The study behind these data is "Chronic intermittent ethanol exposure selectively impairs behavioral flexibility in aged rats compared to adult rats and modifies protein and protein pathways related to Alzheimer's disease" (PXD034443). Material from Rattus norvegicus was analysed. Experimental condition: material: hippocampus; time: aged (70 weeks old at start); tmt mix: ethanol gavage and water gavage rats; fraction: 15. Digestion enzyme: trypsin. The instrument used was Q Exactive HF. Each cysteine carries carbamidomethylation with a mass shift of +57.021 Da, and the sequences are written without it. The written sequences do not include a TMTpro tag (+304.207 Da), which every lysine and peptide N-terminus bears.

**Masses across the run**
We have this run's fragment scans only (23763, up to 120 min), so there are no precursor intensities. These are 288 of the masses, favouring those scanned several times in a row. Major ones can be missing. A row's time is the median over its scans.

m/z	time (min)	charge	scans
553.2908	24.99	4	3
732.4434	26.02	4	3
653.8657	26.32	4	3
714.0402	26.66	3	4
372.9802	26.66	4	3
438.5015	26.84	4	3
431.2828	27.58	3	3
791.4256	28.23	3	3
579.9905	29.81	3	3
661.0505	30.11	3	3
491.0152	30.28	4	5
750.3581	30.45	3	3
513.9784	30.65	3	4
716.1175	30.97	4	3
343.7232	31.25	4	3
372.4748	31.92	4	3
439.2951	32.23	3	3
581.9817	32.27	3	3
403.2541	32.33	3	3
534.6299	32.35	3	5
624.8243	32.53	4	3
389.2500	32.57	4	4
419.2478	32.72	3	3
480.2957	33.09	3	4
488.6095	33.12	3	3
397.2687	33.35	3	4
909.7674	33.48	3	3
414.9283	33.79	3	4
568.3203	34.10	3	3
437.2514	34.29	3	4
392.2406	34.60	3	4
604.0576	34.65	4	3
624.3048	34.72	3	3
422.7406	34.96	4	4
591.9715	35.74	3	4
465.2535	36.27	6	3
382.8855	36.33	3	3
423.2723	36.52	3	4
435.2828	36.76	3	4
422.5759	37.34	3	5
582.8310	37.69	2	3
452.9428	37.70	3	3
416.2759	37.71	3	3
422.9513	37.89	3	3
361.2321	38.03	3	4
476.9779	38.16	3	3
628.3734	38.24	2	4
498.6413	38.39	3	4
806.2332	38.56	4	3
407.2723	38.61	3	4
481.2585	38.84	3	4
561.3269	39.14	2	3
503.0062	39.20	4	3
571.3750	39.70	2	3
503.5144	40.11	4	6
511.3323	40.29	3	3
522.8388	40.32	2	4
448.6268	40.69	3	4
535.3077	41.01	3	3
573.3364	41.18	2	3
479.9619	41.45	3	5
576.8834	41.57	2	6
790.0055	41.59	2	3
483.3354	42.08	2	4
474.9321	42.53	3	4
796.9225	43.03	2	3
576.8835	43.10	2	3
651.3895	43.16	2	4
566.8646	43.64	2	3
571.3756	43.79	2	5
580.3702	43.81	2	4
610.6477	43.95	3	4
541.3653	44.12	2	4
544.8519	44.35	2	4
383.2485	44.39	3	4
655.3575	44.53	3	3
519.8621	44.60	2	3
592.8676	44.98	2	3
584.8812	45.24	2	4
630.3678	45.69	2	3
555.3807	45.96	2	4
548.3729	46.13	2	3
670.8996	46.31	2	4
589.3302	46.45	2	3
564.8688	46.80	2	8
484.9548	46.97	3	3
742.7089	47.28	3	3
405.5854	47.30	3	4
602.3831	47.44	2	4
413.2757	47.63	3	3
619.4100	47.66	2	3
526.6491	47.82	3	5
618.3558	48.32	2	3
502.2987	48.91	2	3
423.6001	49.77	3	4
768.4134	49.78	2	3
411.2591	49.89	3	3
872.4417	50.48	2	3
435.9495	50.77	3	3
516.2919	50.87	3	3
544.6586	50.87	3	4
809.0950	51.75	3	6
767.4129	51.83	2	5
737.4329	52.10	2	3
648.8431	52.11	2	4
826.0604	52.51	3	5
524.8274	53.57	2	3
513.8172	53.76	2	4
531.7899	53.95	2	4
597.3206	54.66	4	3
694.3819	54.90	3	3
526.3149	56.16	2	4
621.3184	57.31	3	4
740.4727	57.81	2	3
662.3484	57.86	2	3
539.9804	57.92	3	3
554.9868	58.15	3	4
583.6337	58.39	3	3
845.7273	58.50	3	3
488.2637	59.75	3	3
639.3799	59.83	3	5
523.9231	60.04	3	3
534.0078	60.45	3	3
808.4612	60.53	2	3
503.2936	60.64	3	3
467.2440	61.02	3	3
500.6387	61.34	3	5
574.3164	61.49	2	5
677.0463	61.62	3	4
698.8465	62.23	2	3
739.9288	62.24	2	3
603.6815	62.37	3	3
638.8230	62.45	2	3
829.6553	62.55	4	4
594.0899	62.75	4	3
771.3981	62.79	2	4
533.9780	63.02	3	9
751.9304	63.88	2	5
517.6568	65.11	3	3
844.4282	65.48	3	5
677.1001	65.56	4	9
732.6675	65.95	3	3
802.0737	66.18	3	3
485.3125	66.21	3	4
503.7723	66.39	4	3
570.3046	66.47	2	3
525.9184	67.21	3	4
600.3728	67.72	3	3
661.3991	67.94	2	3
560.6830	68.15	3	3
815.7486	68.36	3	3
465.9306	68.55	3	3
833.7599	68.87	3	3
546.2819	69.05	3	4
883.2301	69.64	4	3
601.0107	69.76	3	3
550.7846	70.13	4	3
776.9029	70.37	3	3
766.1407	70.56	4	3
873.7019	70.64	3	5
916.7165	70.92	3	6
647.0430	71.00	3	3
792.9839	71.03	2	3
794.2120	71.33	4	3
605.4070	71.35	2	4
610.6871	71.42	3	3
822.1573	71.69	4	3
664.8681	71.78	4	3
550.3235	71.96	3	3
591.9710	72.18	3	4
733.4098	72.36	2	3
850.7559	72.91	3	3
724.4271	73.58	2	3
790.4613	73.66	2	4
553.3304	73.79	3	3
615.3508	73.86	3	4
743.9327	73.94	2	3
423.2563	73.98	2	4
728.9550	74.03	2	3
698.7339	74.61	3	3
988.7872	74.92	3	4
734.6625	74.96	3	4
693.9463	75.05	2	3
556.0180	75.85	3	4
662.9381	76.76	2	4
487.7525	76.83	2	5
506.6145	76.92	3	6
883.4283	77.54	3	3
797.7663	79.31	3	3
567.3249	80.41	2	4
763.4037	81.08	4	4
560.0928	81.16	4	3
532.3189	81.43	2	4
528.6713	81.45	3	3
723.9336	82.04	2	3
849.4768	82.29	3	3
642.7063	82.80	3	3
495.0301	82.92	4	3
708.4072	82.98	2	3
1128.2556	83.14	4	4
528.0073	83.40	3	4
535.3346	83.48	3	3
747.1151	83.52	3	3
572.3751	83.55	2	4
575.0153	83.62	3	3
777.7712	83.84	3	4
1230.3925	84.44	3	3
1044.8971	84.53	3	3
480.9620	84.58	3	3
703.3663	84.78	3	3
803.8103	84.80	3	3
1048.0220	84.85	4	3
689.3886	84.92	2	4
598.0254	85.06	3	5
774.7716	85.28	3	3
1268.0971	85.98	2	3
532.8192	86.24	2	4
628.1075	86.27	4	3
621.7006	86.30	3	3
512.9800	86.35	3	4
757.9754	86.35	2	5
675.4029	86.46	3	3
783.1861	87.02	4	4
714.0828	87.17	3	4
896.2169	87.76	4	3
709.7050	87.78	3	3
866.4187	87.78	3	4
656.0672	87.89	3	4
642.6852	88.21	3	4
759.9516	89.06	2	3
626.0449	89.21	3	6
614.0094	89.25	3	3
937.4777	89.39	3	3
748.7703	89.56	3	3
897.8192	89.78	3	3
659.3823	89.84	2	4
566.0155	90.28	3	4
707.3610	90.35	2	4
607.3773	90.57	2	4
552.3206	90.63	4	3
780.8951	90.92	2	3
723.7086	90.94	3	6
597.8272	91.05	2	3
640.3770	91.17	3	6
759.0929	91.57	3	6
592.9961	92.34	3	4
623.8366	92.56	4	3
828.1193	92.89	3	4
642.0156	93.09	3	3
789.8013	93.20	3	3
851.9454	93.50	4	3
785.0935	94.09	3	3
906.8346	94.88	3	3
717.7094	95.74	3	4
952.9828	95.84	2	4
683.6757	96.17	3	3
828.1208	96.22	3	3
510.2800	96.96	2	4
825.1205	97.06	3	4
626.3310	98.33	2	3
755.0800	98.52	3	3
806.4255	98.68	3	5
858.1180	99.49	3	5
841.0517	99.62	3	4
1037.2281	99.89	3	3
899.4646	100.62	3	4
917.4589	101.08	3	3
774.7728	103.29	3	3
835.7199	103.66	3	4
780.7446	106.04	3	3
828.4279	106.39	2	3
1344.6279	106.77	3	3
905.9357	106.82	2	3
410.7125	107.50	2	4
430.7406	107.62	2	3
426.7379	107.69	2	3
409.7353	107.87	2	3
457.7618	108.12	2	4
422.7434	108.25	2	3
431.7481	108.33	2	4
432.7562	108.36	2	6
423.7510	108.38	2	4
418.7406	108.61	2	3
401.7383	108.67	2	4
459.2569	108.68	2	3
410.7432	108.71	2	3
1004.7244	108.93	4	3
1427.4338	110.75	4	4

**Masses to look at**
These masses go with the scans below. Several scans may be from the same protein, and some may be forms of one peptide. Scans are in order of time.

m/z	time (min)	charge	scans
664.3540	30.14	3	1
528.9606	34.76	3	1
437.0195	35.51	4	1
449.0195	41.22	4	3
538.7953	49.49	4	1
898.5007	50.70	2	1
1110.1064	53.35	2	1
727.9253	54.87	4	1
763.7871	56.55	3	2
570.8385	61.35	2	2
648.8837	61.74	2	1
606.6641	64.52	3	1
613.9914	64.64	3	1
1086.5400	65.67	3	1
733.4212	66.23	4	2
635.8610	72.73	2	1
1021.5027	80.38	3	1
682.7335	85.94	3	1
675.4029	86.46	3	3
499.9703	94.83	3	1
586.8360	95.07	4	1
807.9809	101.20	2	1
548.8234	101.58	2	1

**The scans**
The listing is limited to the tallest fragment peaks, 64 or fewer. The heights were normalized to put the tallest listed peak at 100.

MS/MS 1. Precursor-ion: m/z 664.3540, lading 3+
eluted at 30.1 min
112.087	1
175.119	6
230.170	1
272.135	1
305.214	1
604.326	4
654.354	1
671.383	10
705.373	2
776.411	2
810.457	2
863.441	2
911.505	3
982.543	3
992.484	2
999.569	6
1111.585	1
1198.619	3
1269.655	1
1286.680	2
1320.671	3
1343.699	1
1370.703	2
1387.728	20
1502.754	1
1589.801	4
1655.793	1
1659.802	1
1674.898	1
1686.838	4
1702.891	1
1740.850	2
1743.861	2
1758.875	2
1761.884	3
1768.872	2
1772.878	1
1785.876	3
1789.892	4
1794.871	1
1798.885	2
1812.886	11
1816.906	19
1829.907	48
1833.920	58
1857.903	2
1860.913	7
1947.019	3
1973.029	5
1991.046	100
Best candidate: PSDTASEATRPATLNR
Reliability: 99%
Ion assignments: 112.087 (imm R-17), 175.119 (y1), 272.135 (y2-17), 305.214 (cleaved tag), 604.326 (b3), 654.354 (y6-17), 671.383 (y6), 705.373 (b4), 776.411 (b5), 810.457 (y7-17), 863.441 (b6), 911.505 (y8-17), 982.543 (y9-17), 992.484 (b7), 999.569 (y9), 1111.585 (y10-17), 1198.619 (y11-17), 1269.655 (y12-17), 1286.680 (y12), 1320.671 (b10), 1370.703 (y13-17), 1387.728 (y13), 1502.754 (y14), 1589.801 (b13), 1674.898 (a14), 1702.891 (b14), 1991.046 (precursor)

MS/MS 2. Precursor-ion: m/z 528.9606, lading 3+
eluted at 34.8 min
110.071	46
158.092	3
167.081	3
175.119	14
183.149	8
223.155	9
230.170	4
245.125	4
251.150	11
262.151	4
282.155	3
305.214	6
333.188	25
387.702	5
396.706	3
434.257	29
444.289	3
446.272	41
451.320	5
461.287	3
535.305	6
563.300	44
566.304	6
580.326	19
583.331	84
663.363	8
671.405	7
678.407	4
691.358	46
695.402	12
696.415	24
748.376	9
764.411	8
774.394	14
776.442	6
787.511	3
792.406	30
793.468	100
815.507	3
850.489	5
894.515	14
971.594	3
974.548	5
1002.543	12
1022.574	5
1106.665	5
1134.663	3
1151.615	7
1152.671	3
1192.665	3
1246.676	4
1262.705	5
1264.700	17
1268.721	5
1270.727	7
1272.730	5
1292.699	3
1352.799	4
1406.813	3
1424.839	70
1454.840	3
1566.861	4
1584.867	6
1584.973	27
Best candidate: EEQTPLHIASR
Reliability: 99%
Ion assignments: 110.071 (imm H), 158.092 (y1-17), 175.119 (y1), 223.155 (int(LH-28)), 245.125 (y2-17), 251.150 (int(LH)), 262.151 (y2), 305.214 (cleaved tag), 333.188 (y3), 434.257 (b1), 446.272 (y4), 461.287 (int(PLHI)), 535.305 (a2), 563.300 (b2), 566.304 (y5-17), 583.331 (y5), 663.363 (a3), 678.407 (y6-18), 691.358 (b3), 696.415 (y6), 764.411 (a4), 774.394 (b4-18), 776.442 (y7-17), 792.406 (b4), 793.468 (y7), 894.515 (y8), 974.548 (a6), 1002.543 (b6), 1022.574 (y9), 1151.615 (y10), 1584.867 (precursor)

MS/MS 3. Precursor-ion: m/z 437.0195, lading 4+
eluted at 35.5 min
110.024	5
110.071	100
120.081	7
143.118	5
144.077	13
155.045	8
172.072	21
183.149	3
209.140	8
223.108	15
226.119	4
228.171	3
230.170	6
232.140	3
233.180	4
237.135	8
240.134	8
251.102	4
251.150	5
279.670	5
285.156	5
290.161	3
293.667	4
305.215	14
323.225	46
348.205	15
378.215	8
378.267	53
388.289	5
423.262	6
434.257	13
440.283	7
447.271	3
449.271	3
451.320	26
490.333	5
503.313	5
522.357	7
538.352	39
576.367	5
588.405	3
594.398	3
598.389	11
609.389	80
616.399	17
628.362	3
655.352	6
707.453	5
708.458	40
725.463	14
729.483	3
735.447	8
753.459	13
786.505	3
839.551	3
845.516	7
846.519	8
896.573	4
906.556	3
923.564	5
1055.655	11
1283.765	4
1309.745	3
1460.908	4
Best candidate: NGITPLHVASK
Reliability: 99%
Ion assignments: 110.071 (imm H), 209.140 (int(HV-28)), 237.135 (int(HV)), 251.150 (int(LH)), 305.215 (cleaved tag), 348.205 (int(PLH)), 423.262 (y5(2+)), 447.271 (int(PLHV)), 451.320 (y1), 538.352 (y2), 609.389 (y3), 708.458 (y4), 845.516 (y5), 1055.655 (y7)

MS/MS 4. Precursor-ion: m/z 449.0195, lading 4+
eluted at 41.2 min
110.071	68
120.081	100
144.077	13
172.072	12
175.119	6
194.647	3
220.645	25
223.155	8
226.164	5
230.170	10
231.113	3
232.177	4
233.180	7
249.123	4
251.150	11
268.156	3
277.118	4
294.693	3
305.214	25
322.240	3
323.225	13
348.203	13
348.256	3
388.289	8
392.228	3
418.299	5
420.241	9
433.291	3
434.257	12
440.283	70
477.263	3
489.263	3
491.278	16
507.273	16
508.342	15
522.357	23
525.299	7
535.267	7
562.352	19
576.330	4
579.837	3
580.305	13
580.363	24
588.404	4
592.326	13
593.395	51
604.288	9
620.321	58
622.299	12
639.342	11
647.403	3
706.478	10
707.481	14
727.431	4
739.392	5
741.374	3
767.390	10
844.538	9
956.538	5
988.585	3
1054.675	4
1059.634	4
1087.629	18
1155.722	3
Best candidate: NGYTPLHIAAK
Reliability: 95%
Ion assignments: 110.071 (imm H), 226.164 (y1(2+)), 305.214 (cleaved tag), 348.203 (int(PLH)), 522.357 (y2), 592.326 (b8-17(2+)), 593.395 (y3), 639.342 (b3), 706.478 (y4)

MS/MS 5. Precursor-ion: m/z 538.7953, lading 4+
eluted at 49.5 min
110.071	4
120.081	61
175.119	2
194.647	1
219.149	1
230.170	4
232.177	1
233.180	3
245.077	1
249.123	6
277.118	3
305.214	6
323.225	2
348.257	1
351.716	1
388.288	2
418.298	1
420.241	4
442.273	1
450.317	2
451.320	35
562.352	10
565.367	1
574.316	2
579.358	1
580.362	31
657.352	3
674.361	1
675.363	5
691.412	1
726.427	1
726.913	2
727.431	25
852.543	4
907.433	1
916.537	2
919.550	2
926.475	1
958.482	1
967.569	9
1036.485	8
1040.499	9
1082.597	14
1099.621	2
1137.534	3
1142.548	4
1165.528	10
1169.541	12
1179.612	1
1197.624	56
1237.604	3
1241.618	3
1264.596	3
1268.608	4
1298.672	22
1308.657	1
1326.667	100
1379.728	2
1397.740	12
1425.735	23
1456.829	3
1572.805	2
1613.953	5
Best candidate: DKDDDEVFEK
Reliability: 99%
Ion assignments: 120.081 (imm F), 245.077 (int(DE)), 249.123 (int(FE-28)), 277.118 (int(FE)), 305.214 (cleaved tag), 420.241 (b1), 451.320 (y1), 562.352 (y2-18), 580.362 (y2), 727.431 (y3), 852.543 (b2), 967.569 (b3), 1082.597 (b4), 1179.612 (b5-18), 1197.624 (b5), 1298.672 (a6), 1308.657 (b6-18), 1326.667 (b6), 1397.740 (a7), 1425.735 (b7), 1572.805 (b8)

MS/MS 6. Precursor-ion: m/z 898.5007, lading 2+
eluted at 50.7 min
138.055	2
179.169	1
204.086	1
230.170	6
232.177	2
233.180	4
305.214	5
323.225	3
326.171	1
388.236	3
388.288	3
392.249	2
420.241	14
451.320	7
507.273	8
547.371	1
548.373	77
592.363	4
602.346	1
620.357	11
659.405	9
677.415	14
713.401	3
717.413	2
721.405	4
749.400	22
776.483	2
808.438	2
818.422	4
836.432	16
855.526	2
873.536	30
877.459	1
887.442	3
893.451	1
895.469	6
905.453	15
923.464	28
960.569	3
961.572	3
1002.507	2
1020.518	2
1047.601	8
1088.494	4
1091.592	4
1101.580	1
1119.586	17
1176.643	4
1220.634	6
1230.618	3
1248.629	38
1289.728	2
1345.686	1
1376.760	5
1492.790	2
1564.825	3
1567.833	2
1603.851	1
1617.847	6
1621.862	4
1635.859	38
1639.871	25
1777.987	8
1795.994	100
Best candidate: DSLESSPVEPK
Reliability: 99%
Ion assignments: 305.214 (cleaved tag), 326.171 (int(PVE)), 392.249 (a1), 420.241 (b1), 451.320 (y1), 507.273 (b2), 548.373 (y2), 592.363 (a3), 602.346 (b3-18), 620.357 (b3), 659.405 (y3-18), 677.415 (y3), 721.405 (a4), 749.400 (b4), 776.483 (y4), 808.438 (a5), 818.422 (b5-18), 836.432 (b5), 855.526 (y5-18), 873.536 (y5), 895.469 (a6), 905.453 (b6-18), 923.464 (b6), 960.569 (y6), 961.572 (y6 iso1), 1002.507 (b7-18), 1020.518 (b7), 1047.601 (y7), 1091.592 (a8), 1101.580 (b8-18), 1119.586 (b8), 1176.643 (y8), 1220.634 (a9), 1230.618 (b9-18), 1248.629 (b9), 1289.728 (y9), 1345.686 (b10), 1376.760 (y10), 1795.994 (precursor)

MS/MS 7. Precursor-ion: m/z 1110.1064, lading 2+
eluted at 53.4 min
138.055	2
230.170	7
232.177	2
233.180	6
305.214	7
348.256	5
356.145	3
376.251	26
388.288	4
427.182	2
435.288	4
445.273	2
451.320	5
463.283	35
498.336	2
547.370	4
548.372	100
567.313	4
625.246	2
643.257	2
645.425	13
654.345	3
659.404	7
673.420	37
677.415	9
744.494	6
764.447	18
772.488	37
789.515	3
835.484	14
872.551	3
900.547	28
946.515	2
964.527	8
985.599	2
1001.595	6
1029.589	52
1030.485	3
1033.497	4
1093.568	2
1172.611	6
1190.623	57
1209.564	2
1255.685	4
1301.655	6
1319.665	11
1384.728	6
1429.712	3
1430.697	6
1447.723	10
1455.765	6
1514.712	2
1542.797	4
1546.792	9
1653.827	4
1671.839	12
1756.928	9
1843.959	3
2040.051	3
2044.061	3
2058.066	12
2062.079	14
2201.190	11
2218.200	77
Best candidate: ASPIVQEPEEASEPK
Reliability: 99%
Ion assignments: 305.214 (cleaved tag), 348.256 (a1), 356.145 (int(EPE)), 376.251 (b1), 427.182 (int(PEEA)), 435.288 (a2), 445.273 (b2-18), 451.320 (y1), 463.283 (b2), 548.372 (y2), 567.313 (int(PIVQE)), 643.257 (int(PEEASE)), 645.425 (a4), 659.404 (y3-18), 673.420 (b4), 677.415 (y3), 744.494 (a5), 764.447 (y4), 772.488 (b5), 835.484 (y5), 872.551 (a6), 900.547 (b6), 946.515 (y6-18), 964.527 (y6), 1001.595 (a7), 1029.589 (b7), 1093.568 (y7), 1172.611 (y8-18), 1190.623 (y8), 1255.685 (b9), 1301.655 (y9-18), 1319.665 (y9), 1384.728 (b10), 1429.712 (y10-18), 1430.697 (y10-17), 1447.723 (y10), 1455.765 (b11), 1542.797 (b12), 1546.792 (y11), 1653.827 (b13-18), 1671.839 (b13), 1756.928 (y13), 1843.959 (y14)

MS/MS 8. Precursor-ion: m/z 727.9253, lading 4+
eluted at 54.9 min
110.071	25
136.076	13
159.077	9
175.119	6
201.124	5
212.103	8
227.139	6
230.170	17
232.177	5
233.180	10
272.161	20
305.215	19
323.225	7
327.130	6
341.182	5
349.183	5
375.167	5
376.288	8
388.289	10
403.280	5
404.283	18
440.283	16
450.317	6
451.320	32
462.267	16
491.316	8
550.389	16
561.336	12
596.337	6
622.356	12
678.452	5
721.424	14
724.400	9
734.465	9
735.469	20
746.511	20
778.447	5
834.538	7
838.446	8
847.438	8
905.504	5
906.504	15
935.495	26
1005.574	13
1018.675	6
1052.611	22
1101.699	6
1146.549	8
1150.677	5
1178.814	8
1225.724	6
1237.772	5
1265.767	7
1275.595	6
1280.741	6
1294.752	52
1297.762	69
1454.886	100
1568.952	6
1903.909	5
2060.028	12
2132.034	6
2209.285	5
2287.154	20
Best candidate: SALLSVQYSSTSSDKPVVK
Reliability: 90%
Ion assignments: 136.076 (imm Y), 305.215 (cleaved tag), 451.320 (y1), 550.389 (y2), 746.511 (y4), 778.447 (y16(3+)), 1178.814 (y5), 1568.952 (y9)
Looks chimeric with: VSMVGQVK (2+, m/z 728.45): 491.316 (b2), 622.356 (b3), 678.452 (y3), 721.424 (b4), 735.469 (y4), 834.538 (y5), 906.504 (b6), 1005.574 (b7), 1052.611 (y7)

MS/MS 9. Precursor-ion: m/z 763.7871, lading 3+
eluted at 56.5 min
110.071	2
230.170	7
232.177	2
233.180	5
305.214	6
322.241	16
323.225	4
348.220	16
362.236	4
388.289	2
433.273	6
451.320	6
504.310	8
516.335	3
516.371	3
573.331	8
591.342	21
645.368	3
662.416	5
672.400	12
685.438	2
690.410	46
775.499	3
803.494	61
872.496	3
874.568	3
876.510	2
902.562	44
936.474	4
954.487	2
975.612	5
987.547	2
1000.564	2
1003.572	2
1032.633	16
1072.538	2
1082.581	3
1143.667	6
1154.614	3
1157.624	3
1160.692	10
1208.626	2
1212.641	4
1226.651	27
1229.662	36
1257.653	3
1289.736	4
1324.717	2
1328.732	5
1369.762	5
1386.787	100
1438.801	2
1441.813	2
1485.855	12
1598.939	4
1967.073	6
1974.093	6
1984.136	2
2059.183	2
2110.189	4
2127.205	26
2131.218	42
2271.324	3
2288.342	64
Best candidate: no peptide assigned

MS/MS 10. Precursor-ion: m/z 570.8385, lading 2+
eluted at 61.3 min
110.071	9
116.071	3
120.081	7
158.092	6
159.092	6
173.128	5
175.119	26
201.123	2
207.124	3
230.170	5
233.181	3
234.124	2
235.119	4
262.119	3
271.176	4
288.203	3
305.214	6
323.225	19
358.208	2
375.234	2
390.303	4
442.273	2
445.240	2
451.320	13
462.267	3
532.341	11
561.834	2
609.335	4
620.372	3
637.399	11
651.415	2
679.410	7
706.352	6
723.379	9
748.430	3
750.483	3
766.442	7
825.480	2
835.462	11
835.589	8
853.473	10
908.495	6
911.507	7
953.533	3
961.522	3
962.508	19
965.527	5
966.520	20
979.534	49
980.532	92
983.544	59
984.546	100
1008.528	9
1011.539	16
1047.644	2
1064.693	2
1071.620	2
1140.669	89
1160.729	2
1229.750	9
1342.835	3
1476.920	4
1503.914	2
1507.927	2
Best candidate: INFSSLR
Reliability: 99%
Ion assignments: 120.081 (imm F), 158.092 (y1-17), 175.119 (y1), 271.176 (y2-17), 288.203 (y2), 305.214 (cleaved tag), 358.208 (y3-17), 375.234 (y3), 390.303 (a1), 445.240 (y4-17), 462.267 (y4), 532.341 (b2), 561.834 (precursor-18(2+)), 609.335 (y5), 651.415 (a3), 679.410 (b3), 706.352 (y6-17), 723.379 (y6), 748.430 (b4-18), 766.442 (b4), 825.480 (a5), 835.462 (b5-18), 853.473 (b5), 1140.669 (precursor)

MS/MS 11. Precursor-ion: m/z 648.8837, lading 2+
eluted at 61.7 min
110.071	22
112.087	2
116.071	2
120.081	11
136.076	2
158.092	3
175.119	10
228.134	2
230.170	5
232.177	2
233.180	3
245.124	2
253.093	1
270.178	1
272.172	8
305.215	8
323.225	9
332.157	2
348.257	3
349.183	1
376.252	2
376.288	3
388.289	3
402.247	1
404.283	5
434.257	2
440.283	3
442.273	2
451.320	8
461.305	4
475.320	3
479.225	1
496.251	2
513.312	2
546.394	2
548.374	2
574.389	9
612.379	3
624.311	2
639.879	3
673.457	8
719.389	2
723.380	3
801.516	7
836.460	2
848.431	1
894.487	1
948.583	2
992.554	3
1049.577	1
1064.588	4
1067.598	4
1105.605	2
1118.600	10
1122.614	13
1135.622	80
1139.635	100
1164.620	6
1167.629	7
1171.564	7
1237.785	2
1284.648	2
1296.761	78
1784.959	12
Best candidate: VGLVQFSSR
Reliability: 99%
Ion assignments: 112.087 (imm R-17), 120.081 (imm F), 158.092 (y1-17), 175.119 (y1), 245.124 (y2-17), 305.215 (cleaved tag), 332.157 (y3-17), 349.183 (y3), 376.288 (a1), 404.283 (b1), 461.305 (b2), 479.225 (y4-17), 496.251 (y4), 546.394 (a3), 574.389 (b3), 624.311 (y5), 639.879 (precursor-18(2+)), 673.457 (b4), 723.380 (y6), 801.516 (b5), 836.460 (y7), 948.583 (b6), 1296.761 (precursor)

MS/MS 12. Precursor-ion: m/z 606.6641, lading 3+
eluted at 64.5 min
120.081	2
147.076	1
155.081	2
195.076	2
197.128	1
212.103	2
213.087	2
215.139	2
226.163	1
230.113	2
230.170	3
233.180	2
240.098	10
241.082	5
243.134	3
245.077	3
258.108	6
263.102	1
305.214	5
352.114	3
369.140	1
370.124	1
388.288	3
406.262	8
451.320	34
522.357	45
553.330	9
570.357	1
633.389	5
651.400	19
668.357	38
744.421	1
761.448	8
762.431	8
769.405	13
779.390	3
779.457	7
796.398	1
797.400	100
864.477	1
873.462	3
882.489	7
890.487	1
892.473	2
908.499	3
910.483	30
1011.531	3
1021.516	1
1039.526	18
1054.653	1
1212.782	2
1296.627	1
Best candidate: TFDELEQEAK
Reliability: 99%
Ion assignments: 120.081 (imm F), 215.139 (int(EL-28)), 226.163 (y1(2+)), 230.113 (int(EQ-28)), 240.098 (int(EQ-18)), 243.134 (int(EL)), 245.077 (int(DE)), 258.108 (int(EQ)), 263.102 (int(FD)), 305.214 (cleaved tag), 406.262 (b1), 451.320 (y1), 522.357 (y2), 553.330 (b2), 633.389 (y3-18), 651.400 (y3), 668.357 (b3), 761.448 (y4-18), 762.431 (y4-17), 769.405 (a4), 779.390 (b4-18), 779.457 (y4), 797.400 (b4), 882.489 (a5), 890.487 (y5-18), 892.473 (b5-18), 908.499 (y5), 910.483 (b5), 1011.531 (a6), 1021.516 (b6-18), 1039.526 (b6), 1296.627 (b8)

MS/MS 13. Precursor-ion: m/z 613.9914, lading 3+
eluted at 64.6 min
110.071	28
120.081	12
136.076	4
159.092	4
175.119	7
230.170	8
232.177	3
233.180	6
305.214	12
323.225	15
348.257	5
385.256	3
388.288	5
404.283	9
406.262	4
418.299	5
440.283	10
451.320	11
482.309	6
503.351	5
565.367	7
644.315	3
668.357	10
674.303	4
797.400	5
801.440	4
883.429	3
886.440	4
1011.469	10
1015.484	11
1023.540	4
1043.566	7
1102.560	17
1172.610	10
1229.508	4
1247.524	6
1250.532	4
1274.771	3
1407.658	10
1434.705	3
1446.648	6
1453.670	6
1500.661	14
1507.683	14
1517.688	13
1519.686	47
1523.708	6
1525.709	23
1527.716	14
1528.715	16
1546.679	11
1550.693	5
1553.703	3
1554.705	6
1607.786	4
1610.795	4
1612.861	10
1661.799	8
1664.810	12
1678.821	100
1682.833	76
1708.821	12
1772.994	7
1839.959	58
Best candidate: TFDELEQEAK plus a sodium ion in place of a proton (+21.982 Da), site not determined
Reliability: 40%
Ion assignments: 120.081 (imm F), 305.214 (cleaved tag), 406.262 (b1), 451.320 (y1), 644.315 (y8(2+)), 668.357 (b3), 797.400 (b4), 801.440 (y4), 1043.566 (y6), 1172.610 (y7), 1434.705 (y9), 1839.959 (precursor)

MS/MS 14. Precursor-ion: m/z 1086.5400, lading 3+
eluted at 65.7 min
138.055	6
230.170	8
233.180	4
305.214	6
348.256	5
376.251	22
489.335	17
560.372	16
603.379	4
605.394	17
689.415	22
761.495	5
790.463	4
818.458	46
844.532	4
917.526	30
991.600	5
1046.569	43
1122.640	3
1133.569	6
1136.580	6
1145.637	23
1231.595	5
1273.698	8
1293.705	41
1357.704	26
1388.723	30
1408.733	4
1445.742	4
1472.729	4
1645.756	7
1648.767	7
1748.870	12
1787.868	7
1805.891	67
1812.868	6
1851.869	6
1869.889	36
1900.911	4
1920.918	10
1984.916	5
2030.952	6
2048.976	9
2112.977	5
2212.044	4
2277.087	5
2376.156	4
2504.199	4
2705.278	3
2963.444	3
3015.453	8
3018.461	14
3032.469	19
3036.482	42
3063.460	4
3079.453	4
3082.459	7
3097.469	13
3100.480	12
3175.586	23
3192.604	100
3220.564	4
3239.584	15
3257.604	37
Best candidate: ALAEEVEVQDGPNEDGNMFM[Oxidation]RPGK
Reliability: 55%
Next best: ALAEEVEVQDGPNEDGNM[Oxidation]FMRPGK [45%]
Same sequence; the site is what is uncertain.
Ion assignments, taking the likeliest candidate: 305.214 (cleaved tag), 348.256 (a1), 376.251 (b1), 489.335 (b2), 560.372 (b3), 605.394 (y3), 689.415 (b4), 761.495 (y4), 790.463 (a5), 818.458 (b5), 844.532 (y5-64), 917.526 (b6), 991.600 (y6-64), 1046.569 (b7), 1122.640 (y7-64), 1145.637 (b8), 1273.698 (b9), 1293.705 (y9-64), 1357.704 (y9), 1388.723 (b10), 1408.733 (y10-64), 1445.742 (b11), 1472.729 (y10), 1748.870 (y13-64), 1805.891 (y14-64), 1812.868 (y13), 1851.869 (y14-18), 1869.889 (y14), 1900.911 (b15), 1920.918 (y15-64), 1984.916 (y15), 2048.976 (y16-64), 2112.977 (y16), 2212.044 (y17), 2277.087 (y18-64), 2376.156 (y19-64), 2705.278 (y22-64), 3257.604 (precursor)

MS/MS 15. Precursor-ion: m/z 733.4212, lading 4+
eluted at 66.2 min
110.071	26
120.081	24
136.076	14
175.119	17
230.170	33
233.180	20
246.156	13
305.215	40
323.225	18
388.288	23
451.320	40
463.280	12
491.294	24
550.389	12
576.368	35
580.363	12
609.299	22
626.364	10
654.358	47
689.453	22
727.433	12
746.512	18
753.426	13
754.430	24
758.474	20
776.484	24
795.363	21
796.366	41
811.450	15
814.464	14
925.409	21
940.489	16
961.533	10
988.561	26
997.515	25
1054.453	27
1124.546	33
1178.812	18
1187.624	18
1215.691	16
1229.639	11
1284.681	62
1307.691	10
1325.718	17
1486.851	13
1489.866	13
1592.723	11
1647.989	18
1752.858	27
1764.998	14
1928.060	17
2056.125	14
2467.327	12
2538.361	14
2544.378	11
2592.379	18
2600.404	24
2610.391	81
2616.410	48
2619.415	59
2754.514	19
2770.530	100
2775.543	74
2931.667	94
Compared with scan 8, the neutral mass is about 21.98 Da heavier. Recurring here: that scan's y1, y2, y4 and y5.
Best candidate: SALLSVQYSSTSSDKPVVK with a sodium ion in place of a proton (+21.982 Da) (unlocalised)
Reliability: 90%
Ion assignments: 136.076 (imm Y), 305.215 (cleaved tag), 451.320 (y1), 463.280 (b2), 550.389 (y2), 576.368 (b3), 689.453 (b4), 746.512 (y4), 758.474 (b5-18), 776.484 (b5), 1178.812 (y5), 1752.858 (b14), 1764.998 (y11), 1928.060 (y12), 2056.125 (y13)

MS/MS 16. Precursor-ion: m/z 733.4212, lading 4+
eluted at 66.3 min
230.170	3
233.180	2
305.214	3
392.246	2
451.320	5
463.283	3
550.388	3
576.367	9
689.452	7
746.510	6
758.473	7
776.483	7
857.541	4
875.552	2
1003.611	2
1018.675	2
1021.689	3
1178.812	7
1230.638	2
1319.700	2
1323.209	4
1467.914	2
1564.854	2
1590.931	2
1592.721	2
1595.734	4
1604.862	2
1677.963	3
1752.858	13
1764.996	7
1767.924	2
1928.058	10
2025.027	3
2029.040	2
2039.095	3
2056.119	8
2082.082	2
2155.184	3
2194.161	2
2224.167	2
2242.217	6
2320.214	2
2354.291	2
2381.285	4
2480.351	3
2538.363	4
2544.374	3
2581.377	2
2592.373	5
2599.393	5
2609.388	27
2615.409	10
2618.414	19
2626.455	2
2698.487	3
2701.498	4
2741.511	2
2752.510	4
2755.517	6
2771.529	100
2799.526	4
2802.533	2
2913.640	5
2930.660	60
Same precursor as scan 15 and at about the same time. The peaks in common include that scan's b14, y1, y2, y4, y5, y11, y12 and y13.
Best candidate: SALLSVQYSSTSSDKPVVK with a sodium ion in place of a proton (+21.982 Da) (unlocalised)
Reliability: 90%
Ion assignments: 305.214 (cleaved tag), 392.246 (b1), 451.320 (y1), 463.283 (b2), 550.388 (y2), 576.367 (b3), 689.452 (b4), 746.510 (y4), 758.473 (b5-18), 776.483 (b5), 857.541 (b6-18), 875.552 (b6), 1003.611 (b7), 1178.812 (y5), 1590.931 (y9), 1677.963 (y10), 1752.858 (b14), 1764.996 (y11), 1928.058 (y12), 2039.095 (y13-17), 2056.119 (y13), 2155.184 (y14), 2242.217 (y15), 2381.285 (b17), 2480.351 (b18), 2930.660 (precursor)

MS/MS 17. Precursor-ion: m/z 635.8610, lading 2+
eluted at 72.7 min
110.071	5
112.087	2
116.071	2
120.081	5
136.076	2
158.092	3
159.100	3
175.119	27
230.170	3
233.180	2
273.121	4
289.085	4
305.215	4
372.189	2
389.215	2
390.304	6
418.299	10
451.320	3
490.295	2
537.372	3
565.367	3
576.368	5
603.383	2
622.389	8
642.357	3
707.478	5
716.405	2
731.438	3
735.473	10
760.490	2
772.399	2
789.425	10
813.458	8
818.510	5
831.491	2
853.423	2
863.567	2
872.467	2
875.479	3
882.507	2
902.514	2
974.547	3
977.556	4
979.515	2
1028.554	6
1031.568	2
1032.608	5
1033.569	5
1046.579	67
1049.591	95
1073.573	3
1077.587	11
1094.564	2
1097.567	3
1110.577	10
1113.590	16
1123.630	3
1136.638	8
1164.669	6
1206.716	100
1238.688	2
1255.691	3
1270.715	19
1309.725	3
Best candidate: IFGLM[Oxidation]VDR
Reliability: 99%
Ion assignments: 112.087 (imm R-17), 120.081 (imm F), 158.092 (y1-17), 175.119 (y1), 273.121 (y2-17), 305.215 (cleaved tag), 372.189 (y3-17), 389.215 (y3), 390.304 (a1), 418.299 (b1), 537.372 (a2), 565.367 (b2), 622.389 (b3), 642.357 (y6-64), 707.478 (a4), 735.473 (b4), 789.425 (y7-64), 818.510 (b5-64), 853.423 (y7), 882.507 (b5), 1032.608 (b7-64), 1270.715 (precursor)

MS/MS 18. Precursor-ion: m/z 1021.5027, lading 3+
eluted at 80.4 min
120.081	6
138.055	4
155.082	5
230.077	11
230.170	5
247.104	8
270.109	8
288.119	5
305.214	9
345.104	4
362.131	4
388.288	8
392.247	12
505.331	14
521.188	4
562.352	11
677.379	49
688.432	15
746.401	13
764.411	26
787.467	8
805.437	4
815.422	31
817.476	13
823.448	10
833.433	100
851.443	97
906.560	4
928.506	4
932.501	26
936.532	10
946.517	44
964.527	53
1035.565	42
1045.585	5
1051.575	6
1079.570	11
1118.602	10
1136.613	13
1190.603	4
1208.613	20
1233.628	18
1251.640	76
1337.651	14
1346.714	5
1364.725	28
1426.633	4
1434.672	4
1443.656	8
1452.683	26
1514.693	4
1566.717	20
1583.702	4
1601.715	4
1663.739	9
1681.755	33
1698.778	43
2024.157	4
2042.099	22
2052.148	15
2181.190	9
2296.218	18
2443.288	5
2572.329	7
Best candidate: SLGDSSLATDLPSAKEDFEEDNN
Reliability: 99%
Ion assignments: 120.081 (imm F), 230.077 (y2-17), 247.104 (y2), 270.109 (int(ATD-18)), 288.119 (int(ATD)), 305.214 (cleaved tag), 345.104 (y3-17), 362.131 (y3), 392.247 (b1), 505.331 (b2), 521.188 (int(EDFE)), 562.352 (b3), 677.379 (b4), 688.432 (int(PSAK)), 746.401 (b5-18), 764.411 (b5), 817.476 (int(PSAKE)), 823.448 (a6), 833.433 (b6-18), 851.443 (b6), 932.501 (int(PSAKED)), 936.532 (a7), 946.517 (b7-18), 964.527 (b7), 1035.565 (b8), 1118.602 (b9-18), 1136.613 (b9), 1233.628 (b10-18), 1251.640 (b10), 1346.714 (b11-18), 1364.725 (b11), 1426.633 (y9-17), 1443.656 (y9), 1514.693 (y10), 1583.702 (y11-18), 1601.715 (y11), 1681.755 (y12-17), 1698.778 (y12), 2024.157 (a15), 2052.148 (b15), 2181.190 (b16), 2296.218 (b17), 2443.288 (b18), 2572.329 (b19)

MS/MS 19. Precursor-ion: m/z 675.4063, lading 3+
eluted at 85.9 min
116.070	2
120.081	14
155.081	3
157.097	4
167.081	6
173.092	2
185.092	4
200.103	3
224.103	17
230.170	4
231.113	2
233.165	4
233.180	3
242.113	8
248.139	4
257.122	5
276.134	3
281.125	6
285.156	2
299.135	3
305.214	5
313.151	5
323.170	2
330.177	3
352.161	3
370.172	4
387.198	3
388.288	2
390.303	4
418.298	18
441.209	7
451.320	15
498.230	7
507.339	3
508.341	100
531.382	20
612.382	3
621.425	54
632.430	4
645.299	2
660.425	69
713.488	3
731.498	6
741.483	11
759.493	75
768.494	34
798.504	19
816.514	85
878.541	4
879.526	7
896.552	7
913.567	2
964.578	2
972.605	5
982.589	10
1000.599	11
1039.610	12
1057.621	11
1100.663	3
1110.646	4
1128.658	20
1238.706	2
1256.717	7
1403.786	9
Best candidate: LIEVGPSGAQFLGK
Reliability: 99%
Ion assignments: 120.081 (imm F), 155.081 (int(GP)), 157.097 (int(VG)), 167.081 (int(PS-18)), 185.092 (int(PS)), 200.103 (int(AQ)), 224.103 (int(GPS-18)), 242.113 (int(GPS)), 248.139 (int(QF-28)), 257.122 (int(GAQ)), 276.134 (int(QF)), 299.135 (int(GPSG)), 305.214 (cleaved tag), 313.151 (int(PSGA)), 390.303 (a1), 418.298 (b1), 441.209 (int(PSGAQ)), 451.320 (y1), 508.341 (y2), 531.382 (b2), 621.425 (y3), 632.430 (a3), 660.425 (b3), 731.498 (a4), 741.483 (b4-18), 759.493 (b4), 768.494 (y4), 798.504 (b5-18), 816.514 (b5), 879.526 (y5-17), 896.552 (y5), 913.567 (b6), 972.605 (a7), 982.589 (b7-18), 1000.599 (b7), 1039.610 (b8-18), 1057.621 (b8), 1100.663 (a9), 1110.646 (b9-18), 1128.658 (b9), 1238.706 (b10-18), 1256.717 (b10), 1403.786 (b11)

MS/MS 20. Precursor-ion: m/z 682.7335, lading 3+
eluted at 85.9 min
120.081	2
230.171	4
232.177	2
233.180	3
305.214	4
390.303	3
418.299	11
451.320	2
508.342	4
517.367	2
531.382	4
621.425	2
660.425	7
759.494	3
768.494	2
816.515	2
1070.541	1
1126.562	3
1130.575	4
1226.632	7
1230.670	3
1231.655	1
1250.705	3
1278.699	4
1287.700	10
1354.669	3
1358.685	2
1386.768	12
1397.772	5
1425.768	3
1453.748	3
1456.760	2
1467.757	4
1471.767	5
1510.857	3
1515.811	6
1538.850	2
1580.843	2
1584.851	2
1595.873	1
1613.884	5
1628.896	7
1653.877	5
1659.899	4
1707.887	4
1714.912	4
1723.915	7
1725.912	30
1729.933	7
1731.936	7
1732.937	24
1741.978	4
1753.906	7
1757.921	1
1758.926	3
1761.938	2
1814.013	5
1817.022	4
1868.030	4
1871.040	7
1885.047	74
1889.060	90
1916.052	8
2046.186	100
Best candidate: unknown

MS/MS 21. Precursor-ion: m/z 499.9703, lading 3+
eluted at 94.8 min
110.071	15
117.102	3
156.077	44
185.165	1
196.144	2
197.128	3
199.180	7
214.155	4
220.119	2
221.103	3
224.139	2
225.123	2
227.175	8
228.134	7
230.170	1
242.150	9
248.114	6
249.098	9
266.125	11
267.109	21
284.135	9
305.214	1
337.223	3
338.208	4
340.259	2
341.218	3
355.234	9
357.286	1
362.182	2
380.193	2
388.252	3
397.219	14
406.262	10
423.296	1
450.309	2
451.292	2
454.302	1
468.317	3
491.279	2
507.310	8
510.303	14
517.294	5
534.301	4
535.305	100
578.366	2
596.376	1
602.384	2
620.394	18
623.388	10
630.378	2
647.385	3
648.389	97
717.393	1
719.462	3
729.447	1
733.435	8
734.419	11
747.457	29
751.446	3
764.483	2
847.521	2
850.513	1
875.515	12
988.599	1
Best candidate: TEIVQLLLQH
Reliability: 99%
Ion assignments: 110.071 (imm H), 156.077 (y1), 199.180 (int(LL-28)), 214.155 (int(QL-28)), 227.175 (int(LL)), 228.134 (int(VQ)), 242.150 (int(QL)), 266.125 (y2-18), 267.109 (y2-17), 284.135 (y2), 305.214 (cleaved tag), 340.259 (int(LLL)), 341.218 (int(IVQ)), 355.234 (int(QLL)), 380.193 (y3-17), 397.219 (y3), 406.262 (b1), 454.302 (int(IVQL)), 468.317 (int(QLLL)), 507.310 (a2), 510.303 (y4), 517.294 (b2-18), 535.305 (b2), 620.394 (a3), 623.388 (y5), 630.378 (b3-18), 648.389 (b3), 719.462 (a4), 729.447 (b4-18), 734.419 (y6-17), 747.457 (b4), 751.446 (y6), 847.521 (a5), 850.513 (y7), 875.515 (b5), 988.599 (b6)

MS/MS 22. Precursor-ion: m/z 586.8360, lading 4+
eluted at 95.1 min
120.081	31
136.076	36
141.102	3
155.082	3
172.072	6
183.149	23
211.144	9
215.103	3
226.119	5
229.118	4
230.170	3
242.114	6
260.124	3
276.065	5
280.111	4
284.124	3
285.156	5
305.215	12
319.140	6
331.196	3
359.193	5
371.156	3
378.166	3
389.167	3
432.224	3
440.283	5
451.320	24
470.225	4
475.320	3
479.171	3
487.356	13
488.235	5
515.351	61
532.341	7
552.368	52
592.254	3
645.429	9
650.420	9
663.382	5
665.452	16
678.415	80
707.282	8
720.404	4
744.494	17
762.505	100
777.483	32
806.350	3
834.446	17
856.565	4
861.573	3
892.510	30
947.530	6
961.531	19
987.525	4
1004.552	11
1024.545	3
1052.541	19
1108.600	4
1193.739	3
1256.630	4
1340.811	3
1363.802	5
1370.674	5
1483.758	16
Best candidate: PIYVDCFGNLVPLTK
Reliability: 99%
Ion assignments: 120.081 (imm F), 136.076 (imm Y), 172.072 (int(GN)), 183.149 (int(PL-28)), 211.144 (int(PL)), 215.103 (int(VD)), 276.065 (int(DC)), 285.156 (int(GNL)), 305.215 (cleaved tag), 319.140 (int(FGN)), 378.166 (int(YVD)), 432.224 (int(FGNL)), 451.320 (y1), 479.171 (int(CFGN)), 487.356 (a2), 515.351 (b2), 552.368 (y2), 650.420 (a3), 665.452 (y3), 678.415 (b3), 744.494 (y4-18), 762.505 (y4), 777.483 (b4), 861.573 (y5), 892.510 (b5), 1024.545 (a6), 1052.541 (b6), 1256.630 (b8), 1370.674 (b9), 1483.758 (b10)

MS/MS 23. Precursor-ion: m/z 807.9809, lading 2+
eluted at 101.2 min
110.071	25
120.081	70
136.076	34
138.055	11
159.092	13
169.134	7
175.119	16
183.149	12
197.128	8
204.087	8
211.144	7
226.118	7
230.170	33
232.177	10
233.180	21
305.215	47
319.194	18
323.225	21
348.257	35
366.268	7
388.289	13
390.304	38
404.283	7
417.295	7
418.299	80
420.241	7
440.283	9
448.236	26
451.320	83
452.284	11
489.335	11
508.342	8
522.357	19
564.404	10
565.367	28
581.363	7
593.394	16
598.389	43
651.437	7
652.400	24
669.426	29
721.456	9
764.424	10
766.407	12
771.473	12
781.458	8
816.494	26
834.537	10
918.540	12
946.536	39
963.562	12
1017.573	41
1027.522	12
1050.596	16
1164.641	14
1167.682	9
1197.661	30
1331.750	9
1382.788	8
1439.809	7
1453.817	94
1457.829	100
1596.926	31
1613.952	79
Best candidate: IFSFFAFK
Reliability: 99%
Ion assignments: 120.081 (imm F), 305.215 (cleaved tag), 390.304 (a1), 418.299 (b1), 451.320 (y1), 565.367 (b2), 581.363 (y2-17), 598.389 (y2), 652.400 (b3), 669.426 (y3), 781.458 (b4-18), 816.494 (y4), 918.540 (a5), 946.536 (b5), 963.562 (y5), 1017.573 (b6), 1050.596 (y6), 1164.641 (b7), 1197.661 (y7)

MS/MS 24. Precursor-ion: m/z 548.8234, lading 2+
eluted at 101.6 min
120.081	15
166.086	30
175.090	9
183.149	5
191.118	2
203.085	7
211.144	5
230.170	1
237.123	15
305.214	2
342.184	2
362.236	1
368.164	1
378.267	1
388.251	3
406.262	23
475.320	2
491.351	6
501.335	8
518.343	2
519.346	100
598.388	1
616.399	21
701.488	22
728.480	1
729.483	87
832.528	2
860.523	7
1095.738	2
Best candidate: ITMPIAF
Reliability: 65%
Next best: ITPMIAF [10%]; TIMPIAF [10%]
The order of two neighbouring residues is in doubt.
Ion assignments, taking the likeliest candidate: 120.081 (imm F), 166.086 (y1), 183.149 (int(PI-28)), 211.144 (int(PI)), 237.123 (y2), 305.214 (cleaved tag), 342.184 (int(MPI)), 491.351 (a2), 501.335 (b2-18), 519.346 (b2), 832.528 (a5), 860.523 (b5)

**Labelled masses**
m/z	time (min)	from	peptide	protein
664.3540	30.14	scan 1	PSDTASEATRPATLNR	Eif4g1
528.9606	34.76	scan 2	EEQTPLHIASR	Ank2
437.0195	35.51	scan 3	NGITPLHVASK	Ank2
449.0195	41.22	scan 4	NGYTPLHIAAK	Ank2
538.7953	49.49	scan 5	DKDDDEVFEK	Eif4g1
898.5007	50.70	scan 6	DSLESSPVEPK	Ank2
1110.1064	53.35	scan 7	ASPIVQEPEEASEPK	Ank2
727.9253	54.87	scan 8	SALLSVQYSSTSSDKPVVK	Hepacam
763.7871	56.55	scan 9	not assigned	-
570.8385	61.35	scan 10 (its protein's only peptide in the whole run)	INFSSLR	Slc15a2 (rests on one peptide)
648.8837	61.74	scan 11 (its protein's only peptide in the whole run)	VGLVQFSSR	Matrilin-4 (A6JX79) (rests on one peptide)
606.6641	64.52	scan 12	TFDELEQEAK	Ank2
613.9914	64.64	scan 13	TFDELEQEAK with a sodium ion in place of a proton (+21.982 Da) (unlocalised) (only a guess)	Ank2, if the peptide is right
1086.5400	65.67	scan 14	ALAEEVEVQDGPNEDGNMFM[Oxidation]RPGK (site uncertain)	Cyc1
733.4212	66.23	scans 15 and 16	SALLSVQYSSTSSDKPVVK with a sodium ion in place of a proton (+21.982 Da); the site is not settled	Hepacam
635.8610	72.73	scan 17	IFGLM[Oxidation]VDR	Ank2
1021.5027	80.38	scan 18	SLGDSSLATDLPSAKEDFEEDNN	Ank2
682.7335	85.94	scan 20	not assigned	-
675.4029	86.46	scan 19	LIEVGPSGAQFLGK	Ank2
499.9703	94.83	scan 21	TEIVQLLLQH	Ank2
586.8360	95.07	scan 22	PIYVDCFGNLVPLTK	Ank2
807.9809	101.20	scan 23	IFSFFAFK	Ank2
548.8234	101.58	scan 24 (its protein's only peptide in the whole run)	ITMPIAF (uncertain)	Osbpl2, if the peptide is right (rests on one peptide)

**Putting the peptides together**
- Scans 1 and 5: 2 peptides of Eukaryotic translation initiation factor 4 gamma 1 (Eif4g1, D3ZU13). These scans cover residues 857-866 and 1108-1123 of its 1599 residues.
- Scans 2, 3, 4, 6, 7, 12, 17, 18, 19, 21, 22 and 23: 12 peptides of Ankyrin 2 (Ank2, A0A0G2KAS9). These scans cover residues 280-290, 511-521, 525-534, 643-653, 1045-1058, 1395-1409, 1415-1422, 2479-2489, 2609-2618, 3077-3084, 3817-3831 and 3990-4012 of its 4013 residues. Scan 13 may belong here too.